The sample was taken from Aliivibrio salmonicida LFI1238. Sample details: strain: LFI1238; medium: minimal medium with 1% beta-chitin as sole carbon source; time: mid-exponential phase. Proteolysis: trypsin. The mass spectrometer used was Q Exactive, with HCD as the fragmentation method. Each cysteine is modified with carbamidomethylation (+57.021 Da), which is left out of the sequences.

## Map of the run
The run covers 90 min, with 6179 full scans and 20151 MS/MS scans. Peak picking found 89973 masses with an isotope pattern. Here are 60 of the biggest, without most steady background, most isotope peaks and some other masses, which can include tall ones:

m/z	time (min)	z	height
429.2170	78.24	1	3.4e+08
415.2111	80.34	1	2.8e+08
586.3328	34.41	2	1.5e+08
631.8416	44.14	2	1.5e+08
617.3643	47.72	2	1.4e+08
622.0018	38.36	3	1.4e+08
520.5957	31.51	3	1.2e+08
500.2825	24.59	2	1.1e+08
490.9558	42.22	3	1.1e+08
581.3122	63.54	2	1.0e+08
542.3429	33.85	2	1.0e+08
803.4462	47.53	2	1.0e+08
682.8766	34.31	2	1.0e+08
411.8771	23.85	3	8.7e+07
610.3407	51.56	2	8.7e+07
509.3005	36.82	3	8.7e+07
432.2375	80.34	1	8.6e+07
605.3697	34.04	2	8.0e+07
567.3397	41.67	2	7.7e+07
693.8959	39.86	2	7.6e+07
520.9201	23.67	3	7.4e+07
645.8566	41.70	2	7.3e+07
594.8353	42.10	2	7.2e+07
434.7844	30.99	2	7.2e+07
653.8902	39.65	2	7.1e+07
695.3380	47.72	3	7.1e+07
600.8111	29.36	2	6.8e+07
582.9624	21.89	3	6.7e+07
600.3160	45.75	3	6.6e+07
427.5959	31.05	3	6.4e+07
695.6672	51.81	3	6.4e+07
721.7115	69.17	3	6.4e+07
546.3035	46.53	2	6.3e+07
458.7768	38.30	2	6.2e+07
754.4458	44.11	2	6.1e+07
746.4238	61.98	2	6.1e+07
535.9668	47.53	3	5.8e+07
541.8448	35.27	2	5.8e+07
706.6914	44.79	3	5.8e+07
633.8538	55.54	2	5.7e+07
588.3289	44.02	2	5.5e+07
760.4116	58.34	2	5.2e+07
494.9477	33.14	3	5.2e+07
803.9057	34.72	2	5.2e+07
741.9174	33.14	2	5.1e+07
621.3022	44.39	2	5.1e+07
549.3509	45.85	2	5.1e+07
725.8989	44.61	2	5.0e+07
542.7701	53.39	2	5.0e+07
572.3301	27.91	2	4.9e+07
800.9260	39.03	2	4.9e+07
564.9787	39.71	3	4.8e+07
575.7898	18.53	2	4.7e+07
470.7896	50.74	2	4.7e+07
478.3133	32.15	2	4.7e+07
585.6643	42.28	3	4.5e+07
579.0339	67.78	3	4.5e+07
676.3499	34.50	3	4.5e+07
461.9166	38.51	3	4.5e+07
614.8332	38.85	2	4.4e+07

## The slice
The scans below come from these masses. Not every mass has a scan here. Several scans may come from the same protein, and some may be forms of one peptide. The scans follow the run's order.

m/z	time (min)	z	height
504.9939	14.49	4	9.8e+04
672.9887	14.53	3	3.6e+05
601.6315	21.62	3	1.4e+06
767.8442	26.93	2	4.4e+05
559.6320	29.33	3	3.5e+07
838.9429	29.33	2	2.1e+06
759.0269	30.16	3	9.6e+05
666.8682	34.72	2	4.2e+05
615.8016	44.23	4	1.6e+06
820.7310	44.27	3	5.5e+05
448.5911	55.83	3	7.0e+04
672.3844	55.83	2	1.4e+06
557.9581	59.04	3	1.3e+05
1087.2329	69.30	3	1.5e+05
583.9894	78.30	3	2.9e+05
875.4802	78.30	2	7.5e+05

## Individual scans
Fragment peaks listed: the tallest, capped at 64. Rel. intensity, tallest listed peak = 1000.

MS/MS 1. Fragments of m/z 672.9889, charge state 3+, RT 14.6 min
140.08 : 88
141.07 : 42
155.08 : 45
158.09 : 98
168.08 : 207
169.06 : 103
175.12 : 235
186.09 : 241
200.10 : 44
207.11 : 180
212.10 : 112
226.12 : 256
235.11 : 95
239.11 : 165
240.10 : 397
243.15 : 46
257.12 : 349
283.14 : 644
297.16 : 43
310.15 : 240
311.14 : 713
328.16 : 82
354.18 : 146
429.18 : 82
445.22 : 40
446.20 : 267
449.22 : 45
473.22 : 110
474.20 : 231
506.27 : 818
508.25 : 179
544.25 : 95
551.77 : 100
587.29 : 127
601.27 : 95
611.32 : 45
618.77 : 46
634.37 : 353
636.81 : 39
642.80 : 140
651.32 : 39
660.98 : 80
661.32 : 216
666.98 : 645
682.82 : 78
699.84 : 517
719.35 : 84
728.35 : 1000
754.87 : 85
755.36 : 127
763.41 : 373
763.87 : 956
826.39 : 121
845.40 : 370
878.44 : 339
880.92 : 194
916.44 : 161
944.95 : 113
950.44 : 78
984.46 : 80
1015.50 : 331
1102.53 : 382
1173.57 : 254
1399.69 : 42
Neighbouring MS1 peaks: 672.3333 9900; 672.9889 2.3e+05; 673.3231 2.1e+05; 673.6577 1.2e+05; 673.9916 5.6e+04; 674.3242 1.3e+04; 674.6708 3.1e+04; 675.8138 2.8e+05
What each peak is: 175.12: y1+, 506.27: y4+, 634.37: y5+, 763.41: y6+, 878.44: y7+, 1015.50: y8+, 508.25: y8++, 1102.53: y9+, 551.77: y9++, 1173.57: y10+, 587.29: y10++, 651.32: y11++, 699.84: y12++, 728.35: y13++, 763.87: y14++, 845.40: y15++, 880.92: y16++, 916.44: y17++, 944.95: y18++, 186.09: b2+, 257.12: b3+, 328.16: b4+, 642.80: y11-NH3++, 719.35: y13-H2O++, 754.87: y14-H2O++, 755.36: y14-NH3++, 168.08: b2-H2O+, 169.06: b2-NH3+, 239.11: b3-H2O+, 240.10: b3-NH3+, 310.15: b4-H2O+, 311.14: b4-NH3+, 473.22: b5-H2O+, 474.20: b5-NH3+, 544.25: b6-H2O+, 601.27: b7-H2O+, 826.39: b9-H2O+, 984.46: b11-H2O+, 618.77: b13-H2O++, 158.09: a2+, 666.98: p-H2O+++, 155.08: internal GP, 200.10: internal QA, 207.11: internal AY-CO, 226.12: internal PQ, 235.11: internal AY, 283.14: internal GPQ, 297.16: internal PQA, 354.18: internal AGPQ
Possible identities:
#1 QGAAYAGPQASHDEKPSFR, 0.99
Source protein: Transport protein (VSAL_I1004, B6EIP5)

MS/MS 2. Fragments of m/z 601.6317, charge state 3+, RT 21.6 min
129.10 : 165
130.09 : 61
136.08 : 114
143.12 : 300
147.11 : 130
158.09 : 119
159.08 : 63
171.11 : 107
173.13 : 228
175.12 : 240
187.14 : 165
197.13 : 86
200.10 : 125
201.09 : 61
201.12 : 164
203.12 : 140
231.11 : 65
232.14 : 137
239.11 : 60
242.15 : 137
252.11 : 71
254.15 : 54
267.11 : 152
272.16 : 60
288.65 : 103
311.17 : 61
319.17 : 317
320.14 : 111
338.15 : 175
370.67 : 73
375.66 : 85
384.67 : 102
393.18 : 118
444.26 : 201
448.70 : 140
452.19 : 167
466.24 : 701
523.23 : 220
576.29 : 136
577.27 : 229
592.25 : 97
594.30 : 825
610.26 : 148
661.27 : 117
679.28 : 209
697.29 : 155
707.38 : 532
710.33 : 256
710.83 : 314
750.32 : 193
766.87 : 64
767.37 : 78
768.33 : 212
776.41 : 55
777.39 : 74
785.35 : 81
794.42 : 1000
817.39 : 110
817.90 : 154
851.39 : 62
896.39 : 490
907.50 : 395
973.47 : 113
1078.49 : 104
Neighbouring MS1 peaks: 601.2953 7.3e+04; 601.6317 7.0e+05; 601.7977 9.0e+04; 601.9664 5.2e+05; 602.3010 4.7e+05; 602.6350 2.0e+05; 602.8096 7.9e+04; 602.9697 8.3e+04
What each peak is: 175.12: y1+, 232.14: y2+, 319.17: y3+, 466.24: y4+, 594.30: y5+, 707.38: y6+, 794.42: y7+, 907.50: y8+, 201.09: b2+, 338.15: b3+, 452.19: b4+, 523.23: b5+, 610.26: b6+, 697.29: b7+, 768.33: b8+, 384.67: b8++, 896.39: b9+, 448.70: b9++, 158.09: y1-NH3+, 576.29: y5-H2O+, 577.27: y5-NH3+, 288.65: y5-H2O++, 776.41: y7-H2O+, 777.39: y7-NH3+, 320.14: b3-H2O+, 592.25: b6-H2O+, 679.28: b7-H2O+, 750.32: b8-H2O+, 375.66: b8-H2O++, 1078.49: b11-H2O+, 159.08: internal AS, 173.13: internal LS-CO, 200.10: internal AQ, 201.12: internal LS, 239.11: internal EH-CO, 242.15: internal QL, 252.11: internal HN, 267.11: internal EH
Possible identities:
#1 AEHNASSAQLSLQFSGR, 0.99
Source protein: Transport protein (VSAL_I1004, B6EIP5)

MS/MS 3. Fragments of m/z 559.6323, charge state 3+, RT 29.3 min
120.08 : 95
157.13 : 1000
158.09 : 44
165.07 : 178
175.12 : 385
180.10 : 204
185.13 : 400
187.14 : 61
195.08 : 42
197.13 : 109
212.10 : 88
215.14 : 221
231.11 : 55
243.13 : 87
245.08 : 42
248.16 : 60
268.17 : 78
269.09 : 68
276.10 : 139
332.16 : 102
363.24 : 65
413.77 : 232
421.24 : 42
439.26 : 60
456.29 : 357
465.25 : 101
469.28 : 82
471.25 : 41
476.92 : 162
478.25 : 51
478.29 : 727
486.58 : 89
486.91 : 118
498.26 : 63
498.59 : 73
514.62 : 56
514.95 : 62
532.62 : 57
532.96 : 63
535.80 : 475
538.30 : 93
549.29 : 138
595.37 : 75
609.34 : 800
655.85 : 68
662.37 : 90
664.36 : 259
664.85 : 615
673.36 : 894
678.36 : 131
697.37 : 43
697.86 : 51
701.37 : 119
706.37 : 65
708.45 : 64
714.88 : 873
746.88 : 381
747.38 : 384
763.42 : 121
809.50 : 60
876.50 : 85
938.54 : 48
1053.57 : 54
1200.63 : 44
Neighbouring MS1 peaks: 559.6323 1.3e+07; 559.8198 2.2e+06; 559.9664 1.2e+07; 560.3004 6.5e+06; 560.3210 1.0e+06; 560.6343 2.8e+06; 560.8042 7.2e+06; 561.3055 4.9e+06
What each peak is: 175.12: y1+, 456.29: y4+, 363.24: y6++, 413.77: y7++, 478.29: y8++, 535.80: y9++, 609.34: y10++, 673.36: y11++, 746.88: y12++, 498.26: y12+++, 185.13: b2+, 332.16: b3+, 158.09: y1-NH3+, 439.26: y4-NH3+, 595.37: y5-NH3+, 708.45: y6-NH3+, 809.50: y7-NH3+, 938.54: y8-NH3+, 469.28: y8-H2O++, 1053.57: y9-NH3+, 1200.63: y10-NH3+, 664.36: y11-H2O++, 664.85: y11-NH3++, 714.88: y12-CH4SO++, 268.17: b3-CH4SO+, 157.13: a2+, 538.30: p-CH4SO+++, 187.14: internal TL-CO, 197.13: internal TL-H2O, 215.14: internal TL, 245.08: internal DE, 276.10: internal M[Oxidation]Q, 120.08: imm(F), 498.59: y12+++ M+1, 747.38: y12++ M+1
Possible identities:
#1 ALM[Oxidation]QFDETLRPALR, 0.99
Source protein: Small ribosomal subunit protein uS9 (rpsI, B6ELJ4)

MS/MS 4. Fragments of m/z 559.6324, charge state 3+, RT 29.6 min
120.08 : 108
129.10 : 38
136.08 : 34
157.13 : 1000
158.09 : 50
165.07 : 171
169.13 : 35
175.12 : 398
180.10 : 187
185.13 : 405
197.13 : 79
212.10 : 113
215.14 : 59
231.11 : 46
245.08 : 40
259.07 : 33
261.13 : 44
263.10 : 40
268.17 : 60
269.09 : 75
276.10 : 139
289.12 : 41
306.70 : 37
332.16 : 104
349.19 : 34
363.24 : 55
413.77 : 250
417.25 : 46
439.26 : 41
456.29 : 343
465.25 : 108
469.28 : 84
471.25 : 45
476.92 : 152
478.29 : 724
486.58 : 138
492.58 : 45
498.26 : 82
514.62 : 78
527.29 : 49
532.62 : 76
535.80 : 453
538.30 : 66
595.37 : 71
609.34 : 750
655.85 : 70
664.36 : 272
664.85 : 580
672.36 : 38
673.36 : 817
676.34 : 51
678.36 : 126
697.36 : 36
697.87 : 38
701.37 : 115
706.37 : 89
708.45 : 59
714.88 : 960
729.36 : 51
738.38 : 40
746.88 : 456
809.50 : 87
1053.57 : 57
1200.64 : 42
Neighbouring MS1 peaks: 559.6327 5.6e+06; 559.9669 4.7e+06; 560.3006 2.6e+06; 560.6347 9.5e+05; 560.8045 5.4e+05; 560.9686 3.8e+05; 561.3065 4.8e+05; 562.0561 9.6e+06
Same precursor as scan 3 and at about the same time. Recurring here: scan 3's y6++, y7++, y8++, y9++, y10++, y11++, y12++ and y12+++.
What each peak is: 175.12: y1+, 456.29: y4+, 306.70: y5++, 363.24: y6++, 413.77: y7++, 478.29: y8++, 535.80: y9++, 609.34: y10++, 673.36: y11++, 746.88: y12++, 498.26: y12+++, 185.13: b2+, 332.16: b3+, 158.09: y1-NH3+, 439.26: y4-NH3+, 595.37: y5-NH3+, 708.45: y6-NH3+, 809.50: y7-NH3+, 469.28: y8-H2O++, 1053.57: y9-NH3+, 527.29: y9-NH3++, 1200.64: y10-NH3+, 664.36: y11-H2O++, 664.85: y11-NH3++, 714.88: y12-CH4SO++, 738.38: y12-NH3++, 268.17: b3-CH4SO+, 157.13: a2+, 538.30: p-CH4SO+++, 197.13: internal TL-H2O, 215.14: internal TL, 245.08: internal DE, 261.13: internal LM[Oxidation], 263.10: internal FD, 276.10: internal M[Oxidation]Q, 120.08: imm(F)
Possible identities:
#1 ALM[Oxidation]QFDETLRPALR, 0.99
Source protein: Small ribosomal subunit protein uS9 (rpsI, B6ELJ4)

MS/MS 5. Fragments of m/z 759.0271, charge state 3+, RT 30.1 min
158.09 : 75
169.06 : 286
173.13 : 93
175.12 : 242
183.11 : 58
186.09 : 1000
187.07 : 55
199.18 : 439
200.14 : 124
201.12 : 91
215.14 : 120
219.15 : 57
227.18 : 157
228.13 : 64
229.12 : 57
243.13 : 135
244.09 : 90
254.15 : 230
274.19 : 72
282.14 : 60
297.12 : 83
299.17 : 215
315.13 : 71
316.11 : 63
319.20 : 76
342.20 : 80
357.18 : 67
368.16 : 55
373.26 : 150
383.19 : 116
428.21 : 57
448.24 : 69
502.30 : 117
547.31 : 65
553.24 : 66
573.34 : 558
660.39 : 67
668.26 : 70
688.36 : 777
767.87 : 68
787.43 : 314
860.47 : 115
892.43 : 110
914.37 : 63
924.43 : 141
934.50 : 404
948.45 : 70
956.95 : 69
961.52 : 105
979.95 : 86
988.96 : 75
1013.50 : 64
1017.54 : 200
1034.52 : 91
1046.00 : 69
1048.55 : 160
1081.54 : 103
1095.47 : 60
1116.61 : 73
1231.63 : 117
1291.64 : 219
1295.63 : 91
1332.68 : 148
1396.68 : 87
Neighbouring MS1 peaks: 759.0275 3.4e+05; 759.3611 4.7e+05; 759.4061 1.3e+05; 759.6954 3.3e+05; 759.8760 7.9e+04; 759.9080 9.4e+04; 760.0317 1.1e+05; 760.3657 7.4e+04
What each peak is: 175.12: y1+, 274.19: y2+, 373.26: y3+, 502.30: y4+, 573.34: y5+, 688.36: y6+, 787.43: y7+, 934.50: y8+, 1081.54: y9+, 1295.63: y11+, 1396.68: y12+, 924.43: y16++, 988.96: y17++, 186.09: b2+, 299.17: b3+, 428.21: b4+, 1095.47: b10+, 1017.54: y9-CH4SO+, 1116.61: y10-CH4SO+, 1231.63: y11-CH4SO+, 1332.68: y12-CH4SO+, 892.43: y16-CH4SO++, 956.95: y17-CH4SO++, 979.95: y17-H2O++, 169.06: b2-NH3+, 282.14: b3-NH3+, 158.09: a2+, 187.07: internal EG, 200.14: internal NL-CO, 201.12: internal EV-CO, 215.14: internal LE-CO, 228.13: internal NL, 229.12: internal EV, 243.13: internal LE, 297.12: internal GEQ-H2O, 315.13: internal GEQ, 316.11: internal EGE, 357.18: internal NLE
Possible identities:
#1 ANLEGEQHTDVM[Oxidation]FVDAEVVR, 0.99
Source protein: Transport protein (VSAL_I1004, B6EIP5)
Further peaks fit a co-eluting peptide: LIDQSTAEIVETAK/2 at m/z 759.41, with 227.18: b2+, 319.20: y3+, 342.20: b3+, 448.24: y4+, 547.31: y5+, 660.39: y6+, 860.47: y8+, 961.52: y9+, 1048.55: y10+, 1291.64: y12+

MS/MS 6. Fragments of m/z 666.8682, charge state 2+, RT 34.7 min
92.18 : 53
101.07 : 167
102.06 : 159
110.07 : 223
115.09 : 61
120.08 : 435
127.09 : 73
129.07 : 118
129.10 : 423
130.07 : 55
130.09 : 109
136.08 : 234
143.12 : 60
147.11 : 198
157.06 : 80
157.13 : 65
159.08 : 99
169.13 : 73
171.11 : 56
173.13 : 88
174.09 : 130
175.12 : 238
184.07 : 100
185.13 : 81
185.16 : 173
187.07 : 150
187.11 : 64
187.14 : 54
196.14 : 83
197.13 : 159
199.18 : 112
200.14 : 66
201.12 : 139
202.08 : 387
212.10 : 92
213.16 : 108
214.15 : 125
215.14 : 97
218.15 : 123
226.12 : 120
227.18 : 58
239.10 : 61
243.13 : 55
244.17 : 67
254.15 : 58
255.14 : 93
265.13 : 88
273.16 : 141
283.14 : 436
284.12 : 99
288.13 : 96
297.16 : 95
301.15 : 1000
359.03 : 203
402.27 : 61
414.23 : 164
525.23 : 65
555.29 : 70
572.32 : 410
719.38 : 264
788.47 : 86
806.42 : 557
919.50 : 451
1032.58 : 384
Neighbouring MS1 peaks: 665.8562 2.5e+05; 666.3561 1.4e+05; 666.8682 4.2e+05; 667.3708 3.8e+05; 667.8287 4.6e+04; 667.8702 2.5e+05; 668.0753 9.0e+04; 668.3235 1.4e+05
What each peak is: 175.12: y1+, 572.32: y5+, 719.38: y6+, 806.42: y7+, 919.50: y8+, 1032.58: y9+, 202.08: b2+, 301.15: b3+, 414.23: b4+, 555.29: y5-NH3+, 184.07: b2-H2O+, 283.14: b3-H2O+, 284.12: b3-NH3+, 174.09: a2+, 273.16: a3+, 173.13: internal LS-CO, 185.16: internal VI-CO, 187.11: internal SV, 199.18: internal IL-CO, 201.12: internal LS, 213.16: internal VI, 226.12: internal PQ, 227.18: internal IL, 297.16: internal PQA, 101.07: imm(Q), 120.08: imm(F)
Possible identities:
#1 NSVILSFPQATR, 0.99
Source protein: Exported protein (VSAL_I0273, B6EPH8)

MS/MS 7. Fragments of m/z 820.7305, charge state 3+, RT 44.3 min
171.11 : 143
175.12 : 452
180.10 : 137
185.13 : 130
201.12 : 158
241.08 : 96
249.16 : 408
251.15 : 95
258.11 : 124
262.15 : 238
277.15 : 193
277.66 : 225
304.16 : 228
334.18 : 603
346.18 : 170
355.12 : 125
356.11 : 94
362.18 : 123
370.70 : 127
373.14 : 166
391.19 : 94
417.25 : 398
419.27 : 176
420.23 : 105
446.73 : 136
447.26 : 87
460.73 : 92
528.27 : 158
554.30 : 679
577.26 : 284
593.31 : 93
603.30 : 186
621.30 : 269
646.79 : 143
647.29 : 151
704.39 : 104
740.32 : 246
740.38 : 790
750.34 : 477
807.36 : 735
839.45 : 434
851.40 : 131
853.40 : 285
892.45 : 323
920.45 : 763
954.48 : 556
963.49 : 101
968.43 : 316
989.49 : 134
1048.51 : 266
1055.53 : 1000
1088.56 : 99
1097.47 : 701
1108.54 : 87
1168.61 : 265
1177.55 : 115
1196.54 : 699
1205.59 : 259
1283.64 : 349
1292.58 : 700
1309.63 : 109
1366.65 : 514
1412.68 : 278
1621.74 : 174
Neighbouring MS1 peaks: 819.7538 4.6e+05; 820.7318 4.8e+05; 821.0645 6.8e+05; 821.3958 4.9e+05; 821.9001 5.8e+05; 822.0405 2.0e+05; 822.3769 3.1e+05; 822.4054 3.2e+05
What each peak is: 175.12: y1+, 304.16: y2+, 417.25: y3+, 554.30: y4+, 277.66: y4++, 740.38: y5+, 370.70: y5++, 839.45: y6+, 420.23: y6++, 954.48: y7+, 1055.53: y8+, 528.27: y8++, 1168.61: y9+, 1283.64: y10+, 1412.68: y11+, 621.30: b5+, 750.34: b6+, 807.36: b7+, 920.45: b8+, 460.73: b8++, 1048.51: b9+, 1177.55: b10+, 1292.58: b11+, 646.79: b11++, 1621.74: b14+, 362.18: y5-NH3++, 593.31: a5+, 892.45: a8+, 171.11: internal GL, 251.15: internal HL, 258.11: internal QE, 355.12: internal QED-H2O, 373.14: internal QED, 647.29: b11++ M+1
Possible identities:
#1 YRDSVEGLQEDITDVWHLER, 0.99
Source protein: Transport protein (VSAL_I1004, B6EIP5)

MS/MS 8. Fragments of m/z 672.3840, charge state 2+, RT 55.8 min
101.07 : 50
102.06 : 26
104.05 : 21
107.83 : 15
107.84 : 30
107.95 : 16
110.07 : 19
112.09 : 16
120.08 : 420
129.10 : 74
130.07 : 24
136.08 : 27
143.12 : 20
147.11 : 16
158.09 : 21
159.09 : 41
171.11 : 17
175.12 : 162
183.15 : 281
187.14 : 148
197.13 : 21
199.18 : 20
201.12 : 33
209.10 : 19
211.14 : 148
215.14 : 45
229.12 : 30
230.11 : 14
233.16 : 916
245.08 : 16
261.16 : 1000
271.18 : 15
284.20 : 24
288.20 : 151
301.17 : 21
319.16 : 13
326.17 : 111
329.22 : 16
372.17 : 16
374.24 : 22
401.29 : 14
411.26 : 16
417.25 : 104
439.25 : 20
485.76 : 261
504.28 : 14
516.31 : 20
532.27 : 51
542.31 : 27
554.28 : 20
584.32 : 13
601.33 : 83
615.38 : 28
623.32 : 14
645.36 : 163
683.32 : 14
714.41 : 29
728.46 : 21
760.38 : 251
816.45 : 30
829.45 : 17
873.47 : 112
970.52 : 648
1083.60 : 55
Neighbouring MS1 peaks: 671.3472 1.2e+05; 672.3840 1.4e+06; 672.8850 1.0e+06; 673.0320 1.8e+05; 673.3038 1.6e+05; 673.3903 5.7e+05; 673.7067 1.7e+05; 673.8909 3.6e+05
What each peak is: 175.12: y1+, 288.20: y2+, 417.25: y3+, 532.27: y4+, 645.36: y5+, 760.38: y6+, 873.47: y7+, 970.52: y8+, 485.76: y8++, 1083.60: y9+, 542.31: y9++, 261.16: b2+, 374.24: b3+, 158.09: y1-NH3+, 271.18: y2-NH3+, 233.16: a2+, 183.15: internal IP-CO, 201.12: internal LD-CO, 211.14: internal IP, 229.12: internal LD, 245.08: internal DE, 326.17: internal PLD, 439.25: internal IPLD, 554.28: internal PLDID, 683.32: internal PLDIDE, 102.06: imm(E), 112.09: imm(R-NH3), 120.08: imm(F)
Possible identities:
#1 LFIPLDIDEIR, 0.99
Source protein: Exported protein (VSAL_I0273, B6EPH8)

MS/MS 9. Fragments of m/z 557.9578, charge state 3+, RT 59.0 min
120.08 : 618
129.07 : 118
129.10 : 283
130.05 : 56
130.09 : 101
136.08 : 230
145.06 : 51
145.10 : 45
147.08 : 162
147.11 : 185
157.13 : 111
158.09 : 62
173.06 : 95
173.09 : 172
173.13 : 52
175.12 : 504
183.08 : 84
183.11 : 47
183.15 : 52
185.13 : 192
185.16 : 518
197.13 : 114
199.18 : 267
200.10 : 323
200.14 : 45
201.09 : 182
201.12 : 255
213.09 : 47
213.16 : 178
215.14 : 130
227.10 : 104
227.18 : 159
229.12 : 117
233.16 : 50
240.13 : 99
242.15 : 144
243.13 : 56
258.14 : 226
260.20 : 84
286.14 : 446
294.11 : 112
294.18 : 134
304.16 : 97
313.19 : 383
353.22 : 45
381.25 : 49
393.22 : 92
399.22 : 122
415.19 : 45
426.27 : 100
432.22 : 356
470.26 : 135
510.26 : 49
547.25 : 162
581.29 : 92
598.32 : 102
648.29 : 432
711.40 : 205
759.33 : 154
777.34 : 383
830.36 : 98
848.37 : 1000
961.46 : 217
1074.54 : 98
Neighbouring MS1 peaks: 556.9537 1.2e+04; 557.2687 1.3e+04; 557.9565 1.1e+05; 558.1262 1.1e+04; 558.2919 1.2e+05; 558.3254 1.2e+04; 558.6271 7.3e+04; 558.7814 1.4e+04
What each peak is: 175.12: y1+, 304.16: y2+, 432.22: y3+, 547.25: y4+, 648.29: y5+, 777.34: y6+, 848.37: y7+, 961.46: y8+, 1074.54: y9+, 173.06: b2+, 286.14: b3+, 399.22: b4+, 470.26: b5+, 598.32: b6+, 711.40: b7+, 158.09: y1-NH3+, 415.19: y3-NH3+, 759.33: y6-H2O+, 830.36: y7-H2O+, 581.29: b6-NH3+, 145.06: a2+, 258.14: a3+, 157.13: internal LA-CO, 173.09: internal AE-CO, 183.08: internal AE-H2O, 185.13: internal LA, 199.18: internal LL-CO, 200.10: internal AQ, 201.09: internal AE, 227.18: internal LL, 242.15: internal QL, 313.19: internal LAQ, 426.27: internal LLAQ
Possible identities:
#1 DGLLAQLIAETDQER, 0.99
Source protein: Aldehyde dehydrogenase domain-containing protein (VSAL_II0818, B6ES86)

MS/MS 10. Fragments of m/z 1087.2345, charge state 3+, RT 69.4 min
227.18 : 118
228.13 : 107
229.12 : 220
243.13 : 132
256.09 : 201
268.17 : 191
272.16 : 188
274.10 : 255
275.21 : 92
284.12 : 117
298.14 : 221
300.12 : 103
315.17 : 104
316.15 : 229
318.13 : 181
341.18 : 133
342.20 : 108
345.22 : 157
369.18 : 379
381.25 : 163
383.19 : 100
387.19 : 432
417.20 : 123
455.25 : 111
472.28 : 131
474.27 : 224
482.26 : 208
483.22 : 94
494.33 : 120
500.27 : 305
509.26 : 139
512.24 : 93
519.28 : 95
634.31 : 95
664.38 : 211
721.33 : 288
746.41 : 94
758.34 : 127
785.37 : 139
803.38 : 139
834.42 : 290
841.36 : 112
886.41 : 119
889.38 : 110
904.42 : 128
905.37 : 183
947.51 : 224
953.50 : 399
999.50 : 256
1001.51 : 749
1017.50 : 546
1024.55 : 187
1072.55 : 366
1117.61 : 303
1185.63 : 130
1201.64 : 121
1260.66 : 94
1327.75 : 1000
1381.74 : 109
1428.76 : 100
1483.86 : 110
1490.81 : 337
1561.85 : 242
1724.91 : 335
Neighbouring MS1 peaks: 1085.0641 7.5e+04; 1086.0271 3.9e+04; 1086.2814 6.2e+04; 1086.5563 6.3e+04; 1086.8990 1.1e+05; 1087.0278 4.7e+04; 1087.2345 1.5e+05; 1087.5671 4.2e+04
What each peak is: 275.21: y2+, 519.28: y4+, 634.31: y5+, 721.33: y6+, 834.42: y7+, 947.51: y8+, 1117.61: y10+, 1327.75: y12+, 664.38: y12++, 1490.81: y13+, 1561.85: y14+, 1724.91: y15+, 229.12: b2+, 316.15: b3+, 387.19: b4+, 500.27: b5+, 298.14: b3-H2O+, 369.18: b4-H2O+, 482.26: b5-H2O+, 472.28: a5+, 227.18: internal LL, 228.13: internal LN, 243.13: internal LE, 256.09: internal DSA-H2O, 268.17: internal PLG, 272.16: internal SAL, 274.10: internal DSA, 315.17: internal SLN, 381.25: internal PLGL, 494.33: internal PLGLI
Possible identities:
#1 LDSALLESLNYSNIYAYPLGLILSDDEKK at M+2, 0.85
#2 LDSALLESLN[Deamidated]YSNIYAYPLGLILSDDEKK at M+1, 0.05
#3 LDSALLESLNYSN[Deamidated]IYAYPLGLILSDDEKK at M+1, 0.05
Source protein: Exported protein (VSAL_I0273, B6EPH8)

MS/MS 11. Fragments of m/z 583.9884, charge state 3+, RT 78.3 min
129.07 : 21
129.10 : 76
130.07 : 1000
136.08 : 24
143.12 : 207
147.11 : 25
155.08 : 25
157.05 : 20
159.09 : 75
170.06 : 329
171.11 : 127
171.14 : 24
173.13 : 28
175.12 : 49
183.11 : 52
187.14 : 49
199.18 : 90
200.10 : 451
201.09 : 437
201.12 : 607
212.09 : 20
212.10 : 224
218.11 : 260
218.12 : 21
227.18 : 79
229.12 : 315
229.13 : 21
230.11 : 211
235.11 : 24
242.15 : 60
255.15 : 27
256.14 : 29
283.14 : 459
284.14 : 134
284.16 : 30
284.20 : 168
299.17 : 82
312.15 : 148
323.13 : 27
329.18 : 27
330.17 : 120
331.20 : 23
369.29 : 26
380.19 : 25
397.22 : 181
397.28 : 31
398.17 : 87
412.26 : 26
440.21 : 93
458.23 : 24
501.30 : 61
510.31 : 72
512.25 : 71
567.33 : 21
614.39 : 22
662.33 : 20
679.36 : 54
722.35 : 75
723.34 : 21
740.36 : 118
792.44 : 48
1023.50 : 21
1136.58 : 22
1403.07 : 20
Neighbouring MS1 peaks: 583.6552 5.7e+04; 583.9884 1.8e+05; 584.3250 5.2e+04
What each peak is: 218.11: y2+, 331.20: y3+, 501.30: y5+, 614.39: y6+, 229.12: b2+, 330.17: b3+, 458.23: b4+, 740.36: b7+, 1023.50: b9+, 1136.58: b10+, 200.10: y2-H2O+, 201.09: y2-NH3+, 312.15: b3-H2O+, 440.21: b4-H2O+, 722.35: b7-H2O+, 723.34: b7-NH3+, 201.12: a2+, 283.14: internal PNA, 284.20: internal IIG, 299.17: internal GIQ, 380.19: internal PNAP, 397.22: internal PWL, 397.28: internal LIIG, 412.26: internal IGIQ, 510.31: internal PWLI, 679.36: internal PNAPWL, 159.09: imm(W)
Possible identities:
#1 DLTQPNAPWLIIGIQA, 0.99
Source protein: Transport protein (VSAL_I1004, B6EIP5)

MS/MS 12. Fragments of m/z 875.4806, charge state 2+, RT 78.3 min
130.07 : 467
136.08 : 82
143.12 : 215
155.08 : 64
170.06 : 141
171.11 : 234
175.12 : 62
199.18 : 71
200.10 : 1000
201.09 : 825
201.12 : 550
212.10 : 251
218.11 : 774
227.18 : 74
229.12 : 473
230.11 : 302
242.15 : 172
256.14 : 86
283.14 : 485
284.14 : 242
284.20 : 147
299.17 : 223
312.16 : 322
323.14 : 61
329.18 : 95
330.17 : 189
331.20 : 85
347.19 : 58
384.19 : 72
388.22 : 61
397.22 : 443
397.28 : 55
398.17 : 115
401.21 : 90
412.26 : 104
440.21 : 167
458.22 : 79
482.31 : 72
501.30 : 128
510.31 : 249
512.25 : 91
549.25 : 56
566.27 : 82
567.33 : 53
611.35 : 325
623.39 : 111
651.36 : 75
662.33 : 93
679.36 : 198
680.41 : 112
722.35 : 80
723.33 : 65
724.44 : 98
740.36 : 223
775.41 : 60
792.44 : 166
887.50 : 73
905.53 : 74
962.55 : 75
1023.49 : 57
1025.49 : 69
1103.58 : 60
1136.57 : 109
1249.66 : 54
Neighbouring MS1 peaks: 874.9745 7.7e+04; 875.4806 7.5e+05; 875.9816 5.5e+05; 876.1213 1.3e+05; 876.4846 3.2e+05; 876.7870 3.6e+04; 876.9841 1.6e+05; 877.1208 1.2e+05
Same neutral mass as scan 11, at another charge and at about the same time. Recurring here: scan 11's b3+, b4+, b7+, b9+, b10+, y2+, y3+ and y5+.
What each peak is: 218.11: y2+, 331.20: y3+, 388.22: y4+, 501.30: y5+, 229.12: b2+, 330.17: b3+, 458.22: b4+, 740.36: b7+, 1023.49: b9+, 1136.57: b10+, 1249.66: b11+, 200.10: y2-H2O+, 201.09: y2-NH3+, 312.16: b3-H2O+, 440.21: b4-H2O+, 722.35: b7-H2O+, 723.33: b7-NH3+, 201.12: a2+, 283.14: internal PNA, 284.20: internal IIG, 299.17: internal GIQ, 397.22: internal PWL, 397.28: internal LIIG, 412.26: internal IGIQ, 510.31: internal PWLI, 566.27: internal PNAPW, 623.39: internal PWLII, 679.36: internal PNAPWL, 680.41: internal PWLIIG
Possible identities:
#1 DLTQPNAPWLIIGIQA, 0.99
Source protein: Transport protein (VSAL_I1004, B6EIP5)

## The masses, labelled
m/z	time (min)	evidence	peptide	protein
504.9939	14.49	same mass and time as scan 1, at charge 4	QGAAYAGPQASHDEKPSFR	Transport protein (B6EIP5)
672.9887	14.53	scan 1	QGAAYAGPQASHDEKPSFR	Transport protein (B6EIP5)
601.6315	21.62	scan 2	AEHNASSAQLSLQFSGR	Transport protein (B6EIP5)
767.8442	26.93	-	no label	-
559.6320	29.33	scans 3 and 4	ALM[Oxidation]QFDETLRPALR	rpsI
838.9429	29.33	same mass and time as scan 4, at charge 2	ALM[Oxidation]QFDETLRPALR	rpsI
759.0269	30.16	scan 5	ANLEGEQHTDVM[Oxidation]FVDAEVVR	Transport protein (B6EIP5)
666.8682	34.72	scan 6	NSVILSFPQATR	Exported protein (B6EPH8)
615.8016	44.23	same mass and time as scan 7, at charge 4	YRDSVEGLQEDITDVWHLER	Transport protein (B6EIP5)
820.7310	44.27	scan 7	YRDSVEGLQEDITDVWHLER	Transport protein (B6EIP5)
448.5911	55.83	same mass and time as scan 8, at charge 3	LFIPLDIDEIR	Exported protein (B6EPH8)
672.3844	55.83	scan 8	LFIPLDIDEIR	Exported protein (B6EPH8)
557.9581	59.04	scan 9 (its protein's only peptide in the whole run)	DGLLAQLIAETDQER	Aldehyde dehydrogenase domain-containing protein (B6ES86) (rests on one peptide)
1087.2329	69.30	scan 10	LDSALLESLNYSNIYAYPLGLILSDDEKK at M+2	Exported protein (B6EPH8)
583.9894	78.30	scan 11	DLTQPNAPWLIIGIQA	Transport protein (B6EIP5)
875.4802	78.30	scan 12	DLTQPNAPWLIIGIQA	Transport protein (B6EIP5)

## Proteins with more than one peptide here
- Scans 1, 2, 5, 7, 11 and 12: 5 peptides of Transport protein (VSAL_I1004, B6EIP5). These scans cover residues 144-162 and 244-316 of its 316 residues.
- Scans 6, 8 and 10: 3 peptides of Exported protein (VSAL_I0273, B6EPH8). These scans cover residues 32-72 and 123-133 of its 254 residues.